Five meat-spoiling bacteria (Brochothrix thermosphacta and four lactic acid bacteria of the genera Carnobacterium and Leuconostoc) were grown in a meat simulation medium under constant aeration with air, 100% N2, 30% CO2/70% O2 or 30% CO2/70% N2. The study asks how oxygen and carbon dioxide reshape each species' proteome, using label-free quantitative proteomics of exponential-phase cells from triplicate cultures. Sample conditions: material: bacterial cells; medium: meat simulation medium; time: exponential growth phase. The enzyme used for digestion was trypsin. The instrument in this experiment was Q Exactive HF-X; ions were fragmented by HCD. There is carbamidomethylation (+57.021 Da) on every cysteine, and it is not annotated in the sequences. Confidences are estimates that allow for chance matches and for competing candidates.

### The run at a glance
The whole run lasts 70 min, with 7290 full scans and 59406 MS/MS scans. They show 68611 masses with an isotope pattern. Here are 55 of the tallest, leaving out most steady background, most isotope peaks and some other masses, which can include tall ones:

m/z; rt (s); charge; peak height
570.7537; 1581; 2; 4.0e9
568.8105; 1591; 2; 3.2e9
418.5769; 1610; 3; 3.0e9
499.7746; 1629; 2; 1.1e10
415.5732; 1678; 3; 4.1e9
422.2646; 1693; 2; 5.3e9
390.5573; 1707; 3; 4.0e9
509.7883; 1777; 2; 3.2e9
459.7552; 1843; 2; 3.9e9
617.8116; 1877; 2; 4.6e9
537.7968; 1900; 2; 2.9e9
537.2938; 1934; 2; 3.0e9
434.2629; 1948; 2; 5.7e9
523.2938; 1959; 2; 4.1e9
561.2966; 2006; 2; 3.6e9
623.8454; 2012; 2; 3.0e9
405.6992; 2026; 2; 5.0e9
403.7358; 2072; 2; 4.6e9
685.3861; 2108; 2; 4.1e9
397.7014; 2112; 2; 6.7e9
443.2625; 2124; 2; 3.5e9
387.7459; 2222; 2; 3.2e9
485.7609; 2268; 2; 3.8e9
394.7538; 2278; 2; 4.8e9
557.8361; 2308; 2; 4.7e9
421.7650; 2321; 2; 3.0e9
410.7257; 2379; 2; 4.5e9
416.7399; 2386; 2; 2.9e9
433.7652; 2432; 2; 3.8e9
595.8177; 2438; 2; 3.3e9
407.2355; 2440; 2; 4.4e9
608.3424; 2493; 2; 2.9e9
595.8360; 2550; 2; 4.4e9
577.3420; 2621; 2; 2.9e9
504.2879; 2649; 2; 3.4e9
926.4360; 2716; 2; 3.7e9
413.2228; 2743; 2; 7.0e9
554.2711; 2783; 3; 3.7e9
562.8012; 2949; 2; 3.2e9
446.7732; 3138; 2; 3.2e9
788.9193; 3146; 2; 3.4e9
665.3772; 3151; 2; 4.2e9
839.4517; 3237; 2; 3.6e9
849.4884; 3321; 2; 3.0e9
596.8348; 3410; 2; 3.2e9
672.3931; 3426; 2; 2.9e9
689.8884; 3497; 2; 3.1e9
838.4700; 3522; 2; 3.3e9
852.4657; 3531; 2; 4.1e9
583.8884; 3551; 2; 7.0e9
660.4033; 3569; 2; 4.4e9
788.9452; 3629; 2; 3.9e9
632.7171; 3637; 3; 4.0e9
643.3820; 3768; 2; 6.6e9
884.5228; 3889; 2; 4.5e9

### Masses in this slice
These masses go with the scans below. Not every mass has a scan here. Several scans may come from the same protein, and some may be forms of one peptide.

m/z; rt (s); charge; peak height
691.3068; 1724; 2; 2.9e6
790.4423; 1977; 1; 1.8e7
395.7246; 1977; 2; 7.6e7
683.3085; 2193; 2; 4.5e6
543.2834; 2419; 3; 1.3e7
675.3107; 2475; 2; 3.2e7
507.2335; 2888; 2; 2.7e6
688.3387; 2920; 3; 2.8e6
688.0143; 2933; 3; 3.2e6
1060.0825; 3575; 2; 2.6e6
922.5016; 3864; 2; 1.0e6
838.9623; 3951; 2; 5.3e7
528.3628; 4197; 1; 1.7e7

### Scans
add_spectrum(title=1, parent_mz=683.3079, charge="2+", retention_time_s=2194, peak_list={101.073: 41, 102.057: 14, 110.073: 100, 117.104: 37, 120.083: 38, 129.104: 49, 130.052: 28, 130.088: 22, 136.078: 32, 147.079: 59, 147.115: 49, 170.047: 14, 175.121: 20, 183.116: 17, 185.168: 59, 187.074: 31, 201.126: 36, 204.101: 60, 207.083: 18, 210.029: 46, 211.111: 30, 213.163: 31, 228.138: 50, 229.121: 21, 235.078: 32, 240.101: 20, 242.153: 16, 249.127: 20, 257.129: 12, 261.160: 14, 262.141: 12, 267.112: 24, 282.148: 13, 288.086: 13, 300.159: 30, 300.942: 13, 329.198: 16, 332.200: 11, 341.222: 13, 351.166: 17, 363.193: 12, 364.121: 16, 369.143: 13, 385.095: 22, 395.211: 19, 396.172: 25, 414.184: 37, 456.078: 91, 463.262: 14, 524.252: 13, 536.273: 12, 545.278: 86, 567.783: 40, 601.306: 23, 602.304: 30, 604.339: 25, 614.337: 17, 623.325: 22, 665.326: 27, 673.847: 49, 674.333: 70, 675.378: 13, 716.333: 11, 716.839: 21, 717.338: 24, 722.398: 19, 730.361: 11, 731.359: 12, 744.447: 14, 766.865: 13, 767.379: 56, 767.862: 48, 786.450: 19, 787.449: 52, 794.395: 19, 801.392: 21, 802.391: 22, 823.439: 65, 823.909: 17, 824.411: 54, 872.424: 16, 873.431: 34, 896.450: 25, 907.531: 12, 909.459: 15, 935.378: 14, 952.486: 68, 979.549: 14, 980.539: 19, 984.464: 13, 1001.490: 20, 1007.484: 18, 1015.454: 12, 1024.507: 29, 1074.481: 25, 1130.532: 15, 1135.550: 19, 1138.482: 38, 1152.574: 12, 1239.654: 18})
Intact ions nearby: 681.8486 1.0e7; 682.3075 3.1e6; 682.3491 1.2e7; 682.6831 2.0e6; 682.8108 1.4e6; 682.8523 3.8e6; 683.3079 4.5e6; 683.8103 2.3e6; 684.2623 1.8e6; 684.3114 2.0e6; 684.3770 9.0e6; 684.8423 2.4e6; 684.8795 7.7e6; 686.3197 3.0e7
Peaks accounted for: 101.073 -> immonium Q, 110.073 -> immonium H, 120.083 -> immonium F, 130.052 -> y1-NH3, 147.079 -> y1, 187.074 -> y2-NH3, 204.101 -> y2, 211.111 -> b2-NH3, 228.138 -> b2, 1015.454 -> b9, 1074.481 -> y10-CH4SO, 1138.482 -> y10
Best candidate: VQPM(ox)HSTSMFGQ (50%); VQPMHSTSM(ox)FGQ (40%)
From: Ferredoxin--NADP reductase (CNY62_07460, A0A1D2KG41)
Likely also present: M(ox)SEQAAESYGFK, 2+, precursor 682.30. Ions: 147.115 -> y1, 235.078 -> b2, 364.121 -> b3, 601.306 -> y5, 801.392 -> y7, 872.424 -> y8

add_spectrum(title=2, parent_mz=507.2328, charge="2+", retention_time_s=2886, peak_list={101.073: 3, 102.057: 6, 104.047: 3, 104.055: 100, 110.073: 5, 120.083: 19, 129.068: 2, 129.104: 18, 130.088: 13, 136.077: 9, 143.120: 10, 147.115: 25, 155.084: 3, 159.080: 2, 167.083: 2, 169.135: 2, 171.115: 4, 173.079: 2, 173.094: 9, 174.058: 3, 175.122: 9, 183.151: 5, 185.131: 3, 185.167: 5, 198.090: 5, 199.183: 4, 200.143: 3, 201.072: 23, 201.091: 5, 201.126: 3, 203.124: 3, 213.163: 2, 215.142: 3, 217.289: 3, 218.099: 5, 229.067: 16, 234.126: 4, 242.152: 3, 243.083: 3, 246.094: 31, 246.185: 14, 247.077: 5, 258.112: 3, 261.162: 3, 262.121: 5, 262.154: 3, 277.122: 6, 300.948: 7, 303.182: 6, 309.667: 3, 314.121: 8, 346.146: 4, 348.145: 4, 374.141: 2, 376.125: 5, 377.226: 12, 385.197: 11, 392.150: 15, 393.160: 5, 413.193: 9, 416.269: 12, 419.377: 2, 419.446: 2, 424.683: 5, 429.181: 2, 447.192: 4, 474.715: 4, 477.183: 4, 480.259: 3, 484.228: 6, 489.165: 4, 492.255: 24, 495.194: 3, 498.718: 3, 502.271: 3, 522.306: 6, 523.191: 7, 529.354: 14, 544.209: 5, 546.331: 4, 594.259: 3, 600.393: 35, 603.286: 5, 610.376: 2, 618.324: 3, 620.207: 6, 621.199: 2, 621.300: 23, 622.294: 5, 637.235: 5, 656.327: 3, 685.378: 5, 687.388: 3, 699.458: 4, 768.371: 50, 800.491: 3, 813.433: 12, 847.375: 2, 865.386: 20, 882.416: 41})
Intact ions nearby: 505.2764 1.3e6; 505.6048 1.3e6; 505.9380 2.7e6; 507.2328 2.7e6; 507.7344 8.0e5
Peaks accounted for: 102.057 -> immonium E, 104.055 -> immonium M, 120.083 -> immonium F, 129.104 -> y1-H2O, 130.088 -> y1-NH3, 147.115 -> y1, 218.099 -> a2, 229.067 -> b2-NH3, 234.126 -> int. NF-CO, 246.094 -> b2, 246.185 -> y2, 247.077 -> int. DM, 262.121 -> int. NF, 277.122 -> int. FE, 346.146 -> int. DMV, 374.141 -> int. FED-H2O, 376.125 -> int. EDM, 377.226 -> y3, 392.150 -> int. FED, 393.160 -> b3, 492.255 -> y4, 498.718 -> p-NH3++, 523.191 -> int. FEDM, 603.286 -> y5-H2O, 620.207 -> b5-NH3, 621.300 -> y5, 637.235 -> b5, 768.371 -> y6, 865.386 -> y7-NH3, 882.416 -> y7
Best candidate: MNFEDMVK (99%)
From: HTH cro/C1-type domain-containing protein (BTBSAS_200015, A0A2X0QWB6)

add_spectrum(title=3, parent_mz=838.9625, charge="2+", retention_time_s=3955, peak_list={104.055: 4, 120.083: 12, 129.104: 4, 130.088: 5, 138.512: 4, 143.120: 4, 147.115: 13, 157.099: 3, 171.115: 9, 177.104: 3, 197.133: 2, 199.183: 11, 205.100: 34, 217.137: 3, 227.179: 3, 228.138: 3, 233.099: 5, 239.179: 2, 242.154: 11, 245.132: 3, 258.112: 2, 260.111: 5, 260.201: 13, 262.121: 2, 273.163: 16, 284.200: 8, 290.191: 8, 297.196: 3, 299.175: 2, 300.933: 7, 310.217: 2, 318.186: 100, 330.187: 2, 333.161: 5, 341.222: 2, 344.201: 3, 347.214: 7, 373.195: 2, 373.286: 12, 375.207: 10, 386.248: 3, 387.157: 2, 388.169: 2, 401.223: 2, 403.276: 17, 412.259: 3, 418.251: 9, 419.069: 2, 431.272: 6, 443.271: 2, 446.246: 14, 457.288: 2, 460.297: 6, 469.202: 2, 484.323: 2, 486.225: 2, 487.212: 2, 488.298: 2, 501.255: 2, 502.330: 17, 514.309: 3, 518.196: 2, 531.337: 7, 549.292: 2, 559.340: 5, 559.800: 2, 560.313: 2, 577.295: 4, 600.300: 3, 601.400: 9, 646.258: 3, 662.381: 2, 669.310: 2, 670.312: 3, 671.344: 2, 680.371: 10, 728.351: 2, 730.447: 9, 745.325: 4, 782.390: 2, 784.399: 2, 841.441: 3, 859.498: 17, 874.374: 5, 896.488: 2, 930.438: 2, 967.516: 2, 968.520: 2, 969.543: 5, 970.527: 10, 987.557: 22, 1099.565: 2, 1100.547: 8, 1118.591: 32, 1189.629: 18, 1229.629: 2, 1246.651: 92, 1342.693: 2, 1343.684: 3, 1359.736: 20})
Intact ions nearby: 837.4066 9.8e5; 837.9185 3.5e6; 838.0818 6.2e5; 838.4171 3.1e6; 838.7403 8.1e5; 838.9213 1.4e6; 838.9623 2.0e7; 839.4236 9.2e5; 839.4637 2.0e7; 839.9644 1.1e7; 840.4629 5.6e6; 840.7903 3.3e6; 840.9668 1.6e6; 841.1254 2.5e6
Peaks accounted for: 104.055 -> immonium M, 120.083 -> immonium F, 129.104 -> y1-H2O, 130.088 -> y1-NH3, 143.120 -> int. GI-CO, 147.115 -> y1, 171.115 -> int. GI, 177.104 -> a2, 199.183 -> int. II-CO, 205.100 -> b2, 227.179 -> int. II, 242.154 -> int. IGA, 258.112 -> int. QE, 260.111 -> int. MQ, 260.201 -> y2, 284.200 -> int. GII, 290.191 -> a3, 318.186 -> b3, 341.222 -> int. GIIG, 373.195 -> int. IGAM, 373.286 -> y3, 387.157 -> int. QEE, 388.169 -> int. GAMQ, 403.276 -> a4, 431.272 -> b4, 460.297 -> a5, 484.323 -> y4-H2O, 486.225 -> int. QEEV, 487.212 -> int. EEVE, 488.298 -> b5, 502.330 -> y4, 518.196 -> int. MQEE, 559.800 -> y9++, 601.400 -> y5, 680.371 -> y12++, 730.447 -> y6, 969.543 -> y8-H2O, 970.527 -> y8-NH3, 987.557 -> y8, 1118.591 -> y9, 1189.629 -> y10, 1229.629 -> y11-NH3, 1246.651 -> y11, 1359.736 -> y12
Best candidate: FGIIGAMQEEVELLK (99%)
From: 5'-methylthioadenosine/S-adenosylhomocysteine nucleosidase (mtnN, A0A1D2L038)

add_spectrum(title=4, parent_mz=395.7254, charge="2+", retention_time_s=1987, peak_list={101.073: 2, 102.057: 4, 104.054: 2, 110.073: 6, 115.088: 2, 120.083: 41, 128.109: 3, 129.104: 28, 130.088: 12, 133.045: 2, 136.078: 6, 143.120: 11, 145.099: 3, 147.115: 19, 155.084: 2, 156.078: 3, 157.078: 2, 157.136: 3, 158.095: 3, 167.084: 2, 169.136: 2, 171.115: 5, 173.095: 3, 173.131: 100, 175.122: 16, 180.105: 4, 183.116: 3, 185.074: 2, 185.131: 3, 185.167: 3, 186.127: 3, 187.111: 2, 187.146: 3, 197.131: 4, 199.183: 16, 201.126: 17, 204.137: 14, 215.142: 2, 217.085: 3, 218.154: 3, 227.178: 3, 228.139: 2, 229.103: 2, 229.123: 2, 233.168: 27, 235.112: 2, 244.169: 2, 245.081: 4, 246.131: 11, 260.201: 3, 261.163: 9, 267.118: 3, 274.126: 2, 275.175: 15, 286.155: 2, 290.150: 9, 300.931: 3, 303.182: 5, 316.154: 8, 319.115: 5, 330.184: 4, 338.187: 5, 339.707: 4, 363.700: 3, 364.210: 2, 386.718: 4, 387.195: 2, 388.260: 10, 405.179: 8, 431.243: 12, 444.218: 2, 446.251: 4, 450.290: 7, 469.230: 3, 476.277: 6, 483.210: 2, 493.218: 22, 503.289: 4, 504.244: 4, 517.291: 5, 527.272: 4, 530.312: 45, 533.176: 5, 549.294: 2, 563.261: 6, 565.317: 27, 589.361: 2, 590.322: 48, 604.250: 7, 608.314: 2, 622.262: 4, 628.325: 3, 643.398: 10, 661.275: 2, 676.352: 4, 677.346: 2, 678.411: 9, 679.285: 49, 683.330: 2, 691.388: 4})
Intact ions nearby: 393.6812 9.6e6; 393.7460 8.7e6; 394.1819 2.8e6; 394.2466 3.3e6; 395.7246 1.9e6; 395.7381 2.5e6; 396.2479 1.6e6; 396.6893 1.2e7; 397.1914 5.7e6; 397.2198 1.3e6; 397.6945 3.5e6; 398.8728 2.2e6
Peaks accounted for: 129.104 -> y1-H2O, 130.088 -> y1-NH3, 147.115 -> y1, 173.131 -> a2, 183.116 -> b2-H2O, 186.127 -> y2-H2O, 187.111 -> y2-NH3, 201.126 -> b2, 204.137 -> y2, 275.175 -> y3, 316.154 -> int. LSD, 386.718 -> p-H2O++, 387.195 -> int. SDIA, 388.260 -> y4, 503.289 -> y5, 590.322 -> y6
Best candidate: SLSDIAGK (99%)
From: 5'-methylthioadenosine/S-adenosylhomocysteine nucleosidase (mtnN, A0A1D2L038)

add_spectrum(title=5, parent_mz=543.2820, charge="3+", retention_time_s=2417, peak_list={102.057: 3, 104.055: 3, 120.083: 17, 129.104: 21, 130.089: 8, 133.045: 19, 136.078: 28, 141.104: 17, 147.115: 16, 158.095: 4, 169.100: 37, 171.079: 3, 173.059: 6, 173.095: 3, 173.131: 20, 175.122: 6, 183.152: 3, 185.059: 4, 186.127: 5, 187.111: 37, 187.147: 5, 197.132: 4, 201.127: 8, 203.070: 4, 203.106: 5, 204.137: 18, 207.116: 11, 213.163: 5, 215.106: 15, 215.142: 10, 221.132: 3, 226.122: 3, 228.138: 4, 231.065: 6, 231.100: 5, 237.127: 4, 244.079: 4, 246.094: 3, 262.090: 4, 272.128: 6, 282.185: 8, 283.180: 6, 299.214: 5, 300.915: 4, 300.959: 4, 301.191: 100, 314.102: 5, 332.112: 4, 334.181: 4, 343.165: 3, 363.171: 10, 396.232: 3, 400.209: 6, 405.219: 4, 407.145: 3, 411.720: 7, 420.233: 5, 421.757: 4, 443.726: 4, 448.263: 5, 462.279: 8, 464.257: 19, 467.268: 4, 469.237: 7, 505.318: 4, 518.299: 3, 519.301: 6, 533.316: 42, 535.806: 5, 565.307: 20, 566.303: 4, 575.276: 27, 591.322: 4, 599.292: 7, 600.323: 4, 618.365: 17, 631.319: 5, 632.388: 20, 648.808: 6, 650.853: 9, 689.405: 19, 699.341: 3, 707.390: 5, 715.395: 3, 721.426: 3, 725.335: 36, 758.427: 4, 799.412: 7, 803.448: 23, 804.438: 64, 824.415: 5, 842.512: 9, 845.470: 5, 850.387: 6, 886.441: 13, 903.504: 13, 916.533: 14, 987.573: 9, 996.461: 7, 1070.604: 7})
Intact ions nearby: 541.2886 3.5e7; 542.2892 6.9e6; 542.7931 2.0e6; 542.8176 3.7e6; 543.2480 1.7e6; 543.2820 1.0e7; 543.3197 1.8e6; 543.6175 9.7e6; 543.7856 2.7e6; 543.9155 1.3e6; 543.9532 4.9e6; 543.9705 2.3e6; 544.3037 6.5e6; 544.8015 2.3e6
Peaks accounted for: 129.104 -> y1-H2O, 130.089 -> y1-NH3, 133.045 -> immonium C(cam), 136.078 -> immonium Y, 141.104 -> b3-H2O++, 147.115 -> y1, 169.100 -> b2-NH3, 173.059 -> int. GD, 186.127 -> b2, 187.111 -> y2-NH3, 204.137 -> y2, 215.106 -> int. DV, 228.138 -> int. AVG, 244.079 -> int. CT-H2O, 262.090 -> int. CT, 272.128 -> int. VGD, 282.185 -> b3-NH3, 283.180 -> y3-H2O, 299.214 -> b3, 301.191 -> y3, 334.181 -> int. GIY, 343.165 -> int. AVGD, 363.171 -> y6++, 405.219 -> int. GIYA, 462.279 -> b4, 464.257 -> y4, 505.318 -> a5, 533.316 -> b5, 565.307 -> y5, 575.276 -> y11-NH3++, 632.388 -> b6, 689.405 -> b7, 725.335 -> y6, 804.438 -> b8, 824.415 -> y7, 903.504 -> b9, 996.461 -> y9
Best candidate: KGIYAVGDVCTYPGK (99%)
From: Ferredoxin--NADP reductase (CNY62_07460, A0A1D2KG41)

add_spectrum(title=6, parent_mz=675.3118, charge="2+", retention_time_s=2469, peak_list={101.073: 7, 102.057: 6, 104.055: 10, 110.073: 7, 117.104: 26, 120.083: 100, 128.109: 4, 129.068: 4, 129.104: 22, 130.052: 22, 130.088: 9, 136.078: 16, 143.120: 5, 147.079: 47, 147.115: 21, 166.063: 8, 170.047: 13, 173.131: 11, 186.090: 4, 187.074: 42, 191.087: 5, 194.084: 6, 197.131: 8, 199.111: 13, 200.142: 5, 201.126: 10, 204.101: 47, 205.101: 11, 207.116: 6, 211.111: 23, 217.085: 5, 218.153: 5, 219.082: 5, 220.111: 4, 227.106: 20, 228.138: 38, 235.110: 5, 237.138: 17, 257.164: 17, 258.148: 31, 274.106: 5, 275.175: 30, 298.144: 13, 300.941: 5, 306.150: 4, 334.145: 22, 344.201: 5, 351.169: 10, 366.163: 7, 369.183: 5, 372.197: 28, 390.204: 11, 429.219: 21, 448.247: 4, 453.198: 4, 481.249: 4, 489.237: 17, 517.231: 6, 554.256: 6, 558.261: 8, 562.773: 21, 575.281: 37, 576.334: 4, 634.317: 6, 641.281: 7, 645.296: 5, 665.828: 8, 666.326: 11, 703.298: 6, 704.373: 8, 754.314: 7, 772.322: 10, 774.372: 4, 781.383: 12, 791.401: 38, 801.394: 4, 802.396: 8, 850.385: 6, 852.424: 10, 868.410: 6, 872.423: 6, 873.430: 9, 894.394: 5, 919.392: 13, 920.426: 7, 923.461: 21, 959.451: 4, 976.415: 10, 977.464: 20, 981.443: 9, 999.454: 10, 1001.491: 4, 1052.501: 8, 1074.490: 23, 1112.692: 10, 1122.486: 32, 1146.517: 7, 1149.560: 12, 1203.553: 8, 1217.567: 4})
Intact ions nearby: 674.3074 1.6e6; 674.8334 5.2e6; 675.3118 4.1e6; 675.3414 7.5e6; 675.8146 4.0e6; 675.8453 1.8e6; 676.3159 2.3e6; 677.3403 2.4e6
Peaks accounted for: 101.073 -> immonium Q, 104.055 -> immonium M, 110.073 -> immonium H, 120.083 -> immonium F, 129.068 -> y1-H2O, 130.052 -> y1-NH3, 147.079 -> y1, 186.090 -> y2-H2O, 187.074 -> y2-NH3, 200.142 -> a2, 204.101 -> y2, 211.111 -> b2-NH3, 228.138 -> b2, 334.145 -> y3-NH3, 351.169 -> y3, 366.163 -> int. PMH, 453.198 -> int. PMHS, 575.281 -> b5-H2O, 641.281 -> int. PMHSTS, 781.383 -> b7, 868.410 -> b8, 894.394 -> y8, 981.443 -> b9-H2O, 999.454 -> b9, 1122.486 -> y10, 1146.517 -> b10, 1203.553 -> b11
Best candidate: VQPMHSTSMFGQ (99%)
From: Ferredoxin--NADP reductase (CNY62_07460, A0A1D2KG41)
Likely also present: VTPEAAFADTEAK, 2+, precursor 675.35. Ions: 147.115 -> y1, 201.126 -> b2, 218.153 -> y2, 448.247 -> y4, 634.317 -> y6, 852.424 -> y8, 923.461 -> y9, 1052.501 -> y10, 1149.560 -> y11

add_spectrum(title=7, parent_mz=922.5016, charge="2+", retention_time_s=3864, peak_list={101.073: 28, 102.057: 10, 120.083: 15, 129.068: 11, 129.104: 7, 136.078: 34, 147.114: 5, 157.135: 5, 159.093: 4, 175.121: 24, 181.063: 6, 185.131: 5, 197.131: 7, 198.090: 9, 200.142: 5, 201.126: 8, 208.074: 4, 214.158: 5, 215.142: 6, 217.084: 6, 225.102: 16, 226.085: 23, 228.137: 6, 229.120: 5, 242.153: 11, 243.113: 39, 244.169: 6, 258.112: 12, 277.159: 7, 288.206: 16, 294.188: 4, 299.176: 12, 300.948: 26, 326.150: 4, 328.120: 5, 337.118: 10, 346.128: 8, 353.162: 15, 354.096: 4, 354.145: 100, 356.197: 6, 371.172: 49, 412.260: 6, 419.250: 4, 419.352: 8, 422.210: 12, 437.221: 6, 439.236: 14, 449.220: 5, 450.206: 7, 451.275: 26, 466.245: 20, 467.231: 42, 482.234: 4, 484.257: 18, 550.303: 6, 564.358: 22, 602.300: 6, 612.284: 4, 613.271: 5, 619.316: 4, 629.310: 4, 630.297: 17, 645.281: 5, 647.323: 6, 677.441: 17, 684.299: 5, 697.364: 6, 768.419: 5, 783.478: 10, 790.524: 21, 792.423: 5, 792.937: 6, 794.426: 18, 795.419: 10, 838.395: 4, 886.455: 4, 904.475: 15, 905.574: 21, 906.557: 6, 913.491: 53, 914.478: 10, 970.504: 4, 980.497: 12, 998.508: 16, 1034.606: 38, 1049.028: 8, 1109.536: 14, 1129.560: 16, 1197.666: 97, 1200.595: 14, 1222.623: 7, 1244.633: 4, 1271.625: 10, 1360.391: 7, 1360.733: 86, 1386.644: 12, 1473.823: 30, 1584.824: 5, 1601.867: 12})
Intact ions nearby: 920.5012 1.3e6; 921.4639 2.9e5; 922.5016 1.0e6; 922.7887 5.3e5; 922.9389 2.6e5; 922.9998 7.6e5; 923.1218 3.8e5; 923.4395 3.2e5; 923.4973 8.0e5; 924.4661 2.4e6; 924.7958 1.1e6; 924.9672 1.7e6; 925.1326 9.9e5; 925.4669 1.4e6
Peaks accounted for: 101.073 -> a1, 102.057 -> immonium E, 136.078 -> immonium Y, 175.121 -> y1, 201.126 -> int. DI-CO, 214.158 -> int. QL-CO, 225.102 -> b2-H2O, 226.085 -> b2-NH3, 229.120 -> int. DI, 242.153 -> int. QL, 243.113 -> b2, 277.159 -> int. LY, 288.206 -> y2, 353.162 -> b3-H2O, 354.145 -> b3-NH3, 356.197 -> int. NQL, 371.172 -> b3, 451.275 -> y3, 466.245 -> b4-H2O, 467.231 -> b4-NH3, 484.257 -> b4, 564.358 -> y4, 629.310 -> b5-H2O, 630.297 -> b5-NH3, 647.323 -> b5, 677.441 -> y5, 790.524 -> y6, 792.937 -> y12-NH3++, 913.491 -> p-H2O++, 1034.606 -> y8, 1197.666 -> y9, 1360.733 -> y10, 1473.823 -> y11, 1601.867 -> y12
Best candidate: QNQLYYEDILLYLR (99%)
From: DUF1129 domain-containing protein (CNY62_12570, A0A1D2LU49)
Likely also present: ESELDAAMTEAFLFDR, 2+, precursor 922.93. Ions: 217.084 -> b2, 346.128 -> b3, 437.221 -> y3, 550.303 -> y4, 645.281 -> b6, 768.419 -> y6, 998.508 -> y8, 1200.595 -> y10, 1271.625 -> y11

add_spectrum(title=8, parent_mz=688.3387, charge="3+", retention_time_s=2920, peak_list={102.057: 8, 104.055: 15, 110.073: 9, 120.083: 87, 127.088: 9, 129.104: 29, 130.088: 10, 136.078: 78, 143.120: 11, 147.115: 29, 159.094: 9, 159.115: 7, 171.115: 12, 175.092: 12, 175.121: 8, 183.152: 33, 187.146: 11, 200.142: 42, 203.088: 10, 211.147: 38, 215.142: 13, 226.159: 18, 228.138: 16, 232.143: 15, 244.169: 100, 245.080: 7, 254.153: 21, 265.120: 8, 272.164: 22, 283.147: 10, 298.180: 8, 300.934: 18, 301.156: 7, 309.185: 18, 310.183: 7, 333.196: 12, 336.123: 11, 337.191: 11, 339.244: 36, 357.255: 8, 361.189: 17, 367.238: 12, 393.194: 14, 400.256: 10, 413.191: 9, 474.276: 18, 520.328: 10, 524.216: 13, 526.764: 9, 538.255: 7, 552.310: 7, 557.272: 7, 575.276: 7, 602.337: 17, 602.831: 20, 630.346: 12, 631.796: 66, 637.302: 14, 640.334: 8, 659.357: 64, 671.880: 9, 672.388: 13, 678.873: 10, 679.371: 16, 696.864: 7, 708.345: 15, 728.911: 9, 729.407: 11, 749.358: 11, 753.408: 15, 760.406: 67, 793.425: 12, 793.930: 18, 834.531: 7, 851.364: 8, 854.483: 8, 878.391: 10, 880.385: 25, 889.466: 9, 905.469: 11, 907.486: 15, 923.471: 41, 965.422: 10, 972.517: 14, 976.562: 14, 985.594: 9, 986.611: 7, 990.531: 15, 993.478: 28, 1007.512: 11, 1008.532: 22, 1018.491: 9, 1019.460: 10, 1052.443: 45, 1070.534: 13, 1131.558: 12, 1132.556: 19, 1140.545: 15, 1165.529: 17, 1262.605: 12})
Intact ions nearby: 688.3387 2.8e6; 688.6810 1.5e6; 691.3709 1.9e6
Peaks accounted for: 102.057 -> a1, 110.073 -> immonium H, 120.083 -> immonium F, 136.078 -> immonium Y, 175.121 -> y1, 232.143 -> y2, 361.189 -> y3, 474.276 -> y4, 524.216 -> b4, 526.764 -> y9-H2O++, 602.337 -> y5, 637.302 -> b5, 659.357 -> y6, 708.345 -> b6, 760.406 -> y7, 880.385 -> b8, 905.469 -> y8-H2O, 923.471 -> y8, 993.478 -> b9, 1070.534 -> y9, 1140.545 -> b10
Best candidate: EEHQIAN(deam)GLFYTGQLEGR (95%)
From: 5'-methylthioadenosine/S-adenosylhomocysteine nucleosidase (mtnN, A0A1D2L038)

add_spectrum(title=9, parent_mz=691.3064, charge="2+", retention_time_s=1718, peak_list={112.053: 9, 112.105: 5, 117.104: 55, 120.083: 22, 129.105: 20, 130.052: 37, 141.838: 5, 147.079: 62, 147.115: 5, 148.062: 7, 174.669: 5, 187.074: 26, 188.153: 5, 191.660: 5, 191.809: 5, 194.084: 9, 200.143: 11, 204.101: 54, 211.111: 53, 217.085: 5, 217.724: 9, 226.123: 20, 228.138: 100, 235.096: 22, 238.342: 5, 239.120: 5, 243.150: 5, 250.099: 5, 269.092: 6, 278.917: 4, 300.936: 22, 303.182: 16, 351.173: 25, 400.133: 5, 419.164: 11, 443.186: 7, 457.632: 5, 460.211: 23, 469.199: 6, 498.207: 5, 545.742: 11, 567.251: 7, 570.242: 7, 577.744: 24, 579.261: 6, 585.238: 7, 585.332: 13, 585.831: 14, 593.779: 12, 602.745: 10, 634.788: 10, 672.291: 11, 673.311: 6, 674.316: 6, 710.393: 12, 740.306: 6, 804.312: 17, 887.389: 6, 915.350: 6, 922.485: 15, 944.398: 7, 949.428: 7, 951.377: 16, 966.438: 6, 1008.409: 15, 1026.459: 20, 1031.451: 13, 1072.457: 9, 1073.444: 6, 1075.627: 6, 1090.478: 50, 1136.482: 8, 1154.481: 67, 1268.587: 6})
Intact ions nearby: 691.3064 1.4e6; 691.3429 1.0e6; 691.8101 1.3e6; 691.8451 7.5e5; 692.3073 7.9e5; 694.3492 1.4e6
Against scan 6, the neutral mass is about 31.99 Da heavier. Recurring here: scan 6's b2, y1, y2 and y3. Shifted by that mass: that scan's b9 to 1031.451, y10 to 1154.481.
Peaks accounted for: 120.083 -> immonium F, 130.052 -> y1-NH3, 147.079 -> y1, 187.074 -> y2-NH3, 200.143 -> a2, 204.101 -> y2, 211.111 -> b2-NH3, 226.123 -> int. QP, 228.138 -> b2, 351.173 -> y3, 498.207 -> y4, 545.742 -> y10-CH4SO++, 570.242 -> int. PM(ox)HST, 577.744 -> y10++, 585.238 -> y5, 1031.451 -> b9, 1090.478 -> y10-CH4SO, 1154.481 -> y10
Best candidate: VQPM(ox)HSTSM(ox)FGQ (99%)
From: Ferredoxin--NADP reductase (CNY62_07460, A0A1D2KG41)

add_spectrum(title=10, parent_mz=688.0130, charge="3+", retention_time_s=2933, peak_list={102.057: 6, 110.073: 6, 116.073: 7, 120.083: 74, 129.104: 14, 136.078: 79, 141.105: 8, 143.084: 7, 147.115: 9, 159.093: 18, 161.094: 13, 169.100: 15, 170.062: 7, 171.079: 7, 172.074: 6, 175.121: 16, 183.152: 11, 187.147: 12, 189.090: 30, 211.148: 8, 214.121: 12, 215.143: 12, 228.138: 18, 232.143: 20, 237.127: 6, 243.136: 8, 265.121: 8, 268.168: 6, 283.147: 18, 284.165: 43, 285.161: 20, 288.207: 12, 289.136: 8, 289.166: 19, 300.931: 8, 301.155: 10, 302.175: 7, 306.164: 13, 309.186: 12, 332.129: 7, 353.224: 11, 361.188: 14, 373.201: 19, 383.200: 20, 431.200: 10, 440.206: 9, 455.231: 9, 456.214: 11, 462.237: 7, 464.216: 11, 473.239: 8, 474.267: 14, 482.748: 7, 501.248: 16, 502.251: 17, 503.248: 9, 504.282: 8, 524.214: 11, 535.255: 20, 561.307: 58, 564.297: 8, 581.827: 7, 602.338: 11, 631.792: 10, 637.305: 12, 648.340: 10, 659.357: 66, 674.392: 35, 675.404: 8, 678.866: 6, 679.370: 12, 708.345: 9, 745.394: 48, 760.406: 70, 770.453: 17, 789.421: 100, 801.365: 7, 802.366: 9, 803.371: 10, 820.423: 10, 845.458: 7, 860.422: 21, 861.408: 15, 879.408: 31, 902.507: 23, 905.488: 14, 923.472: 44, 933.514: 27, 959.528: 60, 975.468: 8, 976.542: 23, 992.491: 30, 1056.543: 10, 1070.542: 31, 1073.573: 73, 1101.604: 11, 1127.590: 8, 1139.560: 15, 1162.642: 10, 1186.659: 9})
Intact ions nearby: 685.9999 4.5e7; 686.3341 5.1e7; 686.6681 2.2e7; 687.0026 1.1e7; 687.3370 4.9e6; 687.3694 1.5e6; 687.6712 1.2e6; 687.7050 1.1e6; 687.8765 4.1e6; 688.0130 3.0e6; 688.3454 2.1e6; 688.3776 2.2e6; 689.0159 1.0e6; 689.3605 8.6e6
Relative to scan 8, the neutral mass is about 0.98 Da lighter. The peaks in common include that scan's y2, y3, y4, y5, y6, y7, y8 and y9. Moved by the same mass: that scan's b8 to 879.408, b9 to 992.491, b10 to 1139.560.
Peaks accounted for: 102.057 -> a1, 110.073 -> immonium H, 120.083 -> immonium F, 136.078 -> immonium Y, 175.121 -> y1, 232.143 -> y2, 285.161 -> int. NGL, 361.188 -> y3, 431.200 -> b8-H2O++, 440.206 -> b8++, 462.237 -> y8++, 474.267 -> y4, 524.214 -> b4, 602.338 -> y5, 637.305 -> b5, 659.357 -> y6, 708.345 -> b6, 760.406 -> y7, 861.408 -> b8-H2O, 879.408 -> b8, 923.472 -> y8, 975.468 -> b9-NH3, 992.491 -> b9, 1070.542 -> y9, 1139.560 -> b10
Best candidate: EEHQIANGLFYTGQLEGR (99%)
From: 5'-methylthioadenosine/S-adenosylhomocysteine nucleosidase (mtnN, A0A1D2L038)

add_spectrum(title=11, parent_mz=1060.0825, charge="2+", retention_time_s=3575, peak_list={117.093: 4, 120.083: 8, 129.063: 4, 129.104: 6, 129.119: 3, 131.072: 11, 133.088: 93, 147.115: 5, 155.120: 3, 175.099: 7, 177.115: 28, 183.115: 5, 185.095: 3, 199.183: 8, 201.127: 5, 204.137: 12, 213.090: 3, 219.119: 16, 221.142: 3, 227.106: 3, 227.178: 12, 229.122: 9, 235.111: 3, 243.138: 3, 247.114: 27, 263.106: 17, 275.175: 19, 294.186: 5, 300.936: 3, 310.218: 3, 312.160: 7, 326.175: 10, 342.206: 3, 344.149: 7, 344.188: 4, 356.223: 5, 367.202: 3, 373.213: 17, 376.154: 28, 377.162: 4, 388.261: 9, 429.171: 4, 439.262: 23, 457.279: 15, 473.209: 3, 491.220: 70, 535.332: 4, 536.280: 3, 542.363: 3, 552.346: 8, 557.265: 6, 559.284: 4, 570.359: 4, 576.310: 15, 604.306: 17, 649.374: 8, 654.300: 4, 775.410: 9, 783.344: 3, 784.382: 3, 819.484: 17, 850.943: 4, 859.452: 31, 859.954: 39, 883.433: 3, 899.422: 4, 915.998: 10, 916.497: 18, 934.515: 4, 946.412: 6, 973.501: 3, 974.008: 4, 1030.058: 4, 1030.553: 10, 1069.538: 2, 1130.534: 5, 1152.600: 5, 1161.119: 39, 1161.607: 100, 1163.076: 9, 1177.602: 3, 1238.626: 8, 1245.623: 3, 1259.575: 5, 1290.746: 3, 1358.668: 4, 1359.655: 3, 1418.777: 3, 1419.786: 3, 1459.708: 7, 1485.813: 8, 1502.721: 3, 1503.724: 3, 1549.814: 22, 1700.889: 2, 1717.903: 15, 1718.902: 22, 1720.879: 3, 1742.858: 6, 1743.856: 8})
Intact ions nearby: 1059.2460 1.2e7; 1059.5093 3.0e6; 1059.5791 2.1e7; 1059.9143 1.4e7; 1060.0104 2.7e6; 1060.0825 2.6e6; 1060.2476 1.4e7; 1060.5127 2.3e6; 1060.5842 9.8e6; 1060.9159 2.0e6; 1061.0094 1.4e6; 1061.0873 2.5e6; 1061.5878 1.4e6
Peaks accounted for: 129.104 -> y1-H2O, 147.115 -> y1, 199.183 -> a2, 227.178 -> b2, 356.223 -> b3, 373.213 -> y3, 439.262 -> b4-H2O, 536.280 -> y4, 542.363 -> a5, 552.346 -> b5-H2O, 570.359 -> b5, 775.410 -> y14++, 883.433 -> y7, 1238.626 -> y11, 1485.813 -> y14-CH4SO, 1549.814 -> y14
Best candidate: IIETLPTLGGQLSM(ox)LYPEK (90%)
From: Ferredoxin--NADP reductase (CNY62_07460, A0A1D2KG41)
Likely also present: M(ox)VEPSVTVEALYENMDFK, 2+, precursor 1059.51. Ions: 247.114 -> b2, 294.186 -> y2, 473.209 -> b4, 654.300 -> y5, 783.344 -> y6, 946.412 -> y7, 1130.534 -> y9, 1259.575 -> y10, 1742.858 -> y15

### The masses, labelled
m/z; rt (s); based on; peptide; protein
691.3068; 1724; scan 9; VQPM(ox)HSTSM(ox)FGQ; Ferredoxin--NADP reductase (A0A1D2KG41)
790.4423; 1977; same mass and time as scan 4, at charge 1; SLSDIAGK; mtnN
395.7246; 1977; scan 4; SLSDIAGK; mtnN
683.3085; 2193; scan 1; VQPM(ox)HSTSMFGQ (site uncertain); Ferredoxin--NADP reductase (A0A1D2KG41)
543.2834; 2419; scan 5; KGIYAVGDVCTYPGK; Ferredoxin--NADP reductase (A0A1D2KG41)
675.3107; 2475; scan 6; VQPMHSTSMFGQ; Ferredoxin--NADP reductase (A0A1D2KG41)
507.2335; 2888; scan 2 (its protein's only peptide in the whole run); MNFEDMVK; HTH cro/C1-type domain-containing protein (A0A2X0QWB6) (rests on one peptide)
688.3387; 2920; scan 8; EEHQIAN(deam)GLFYTGQLEGR; mtnN
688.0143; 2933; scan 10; EEHQIANGLFYTGQLEGR; mtnN
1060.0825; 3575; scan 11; IIETLPTLGGQLSM(ox)LYPEK; Ferredoxin--NADP reductase (A0A1D2KG41)
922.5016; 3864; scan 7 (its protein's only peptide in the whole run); QNQLYYEDILLYLR; DUF1129 domain-containing protein (A0A1D2LU49) (rests on one peptide)
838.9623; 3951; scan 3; FGIIGAMQEEVELLK; mtnN
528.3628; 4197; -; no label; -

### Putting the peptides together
- Scans 1, 5, 6, 9 and 11: 3 peptides of Ferredoxin--NADP reductase (CNY62_07460, A0A1D2KG41). These scans cover residues 41-59, 286-300 and 328-339 of its 339 residues.
- Scans 3, 4, 8 and 10: 3 peptides of 5'-methylthioadenosine/S-adenosylhomocysteine nucleosidase (mtnN, A0A1D2L038). These scans cover residues 3-17, 24-41 and 196-203 of its 232 residues.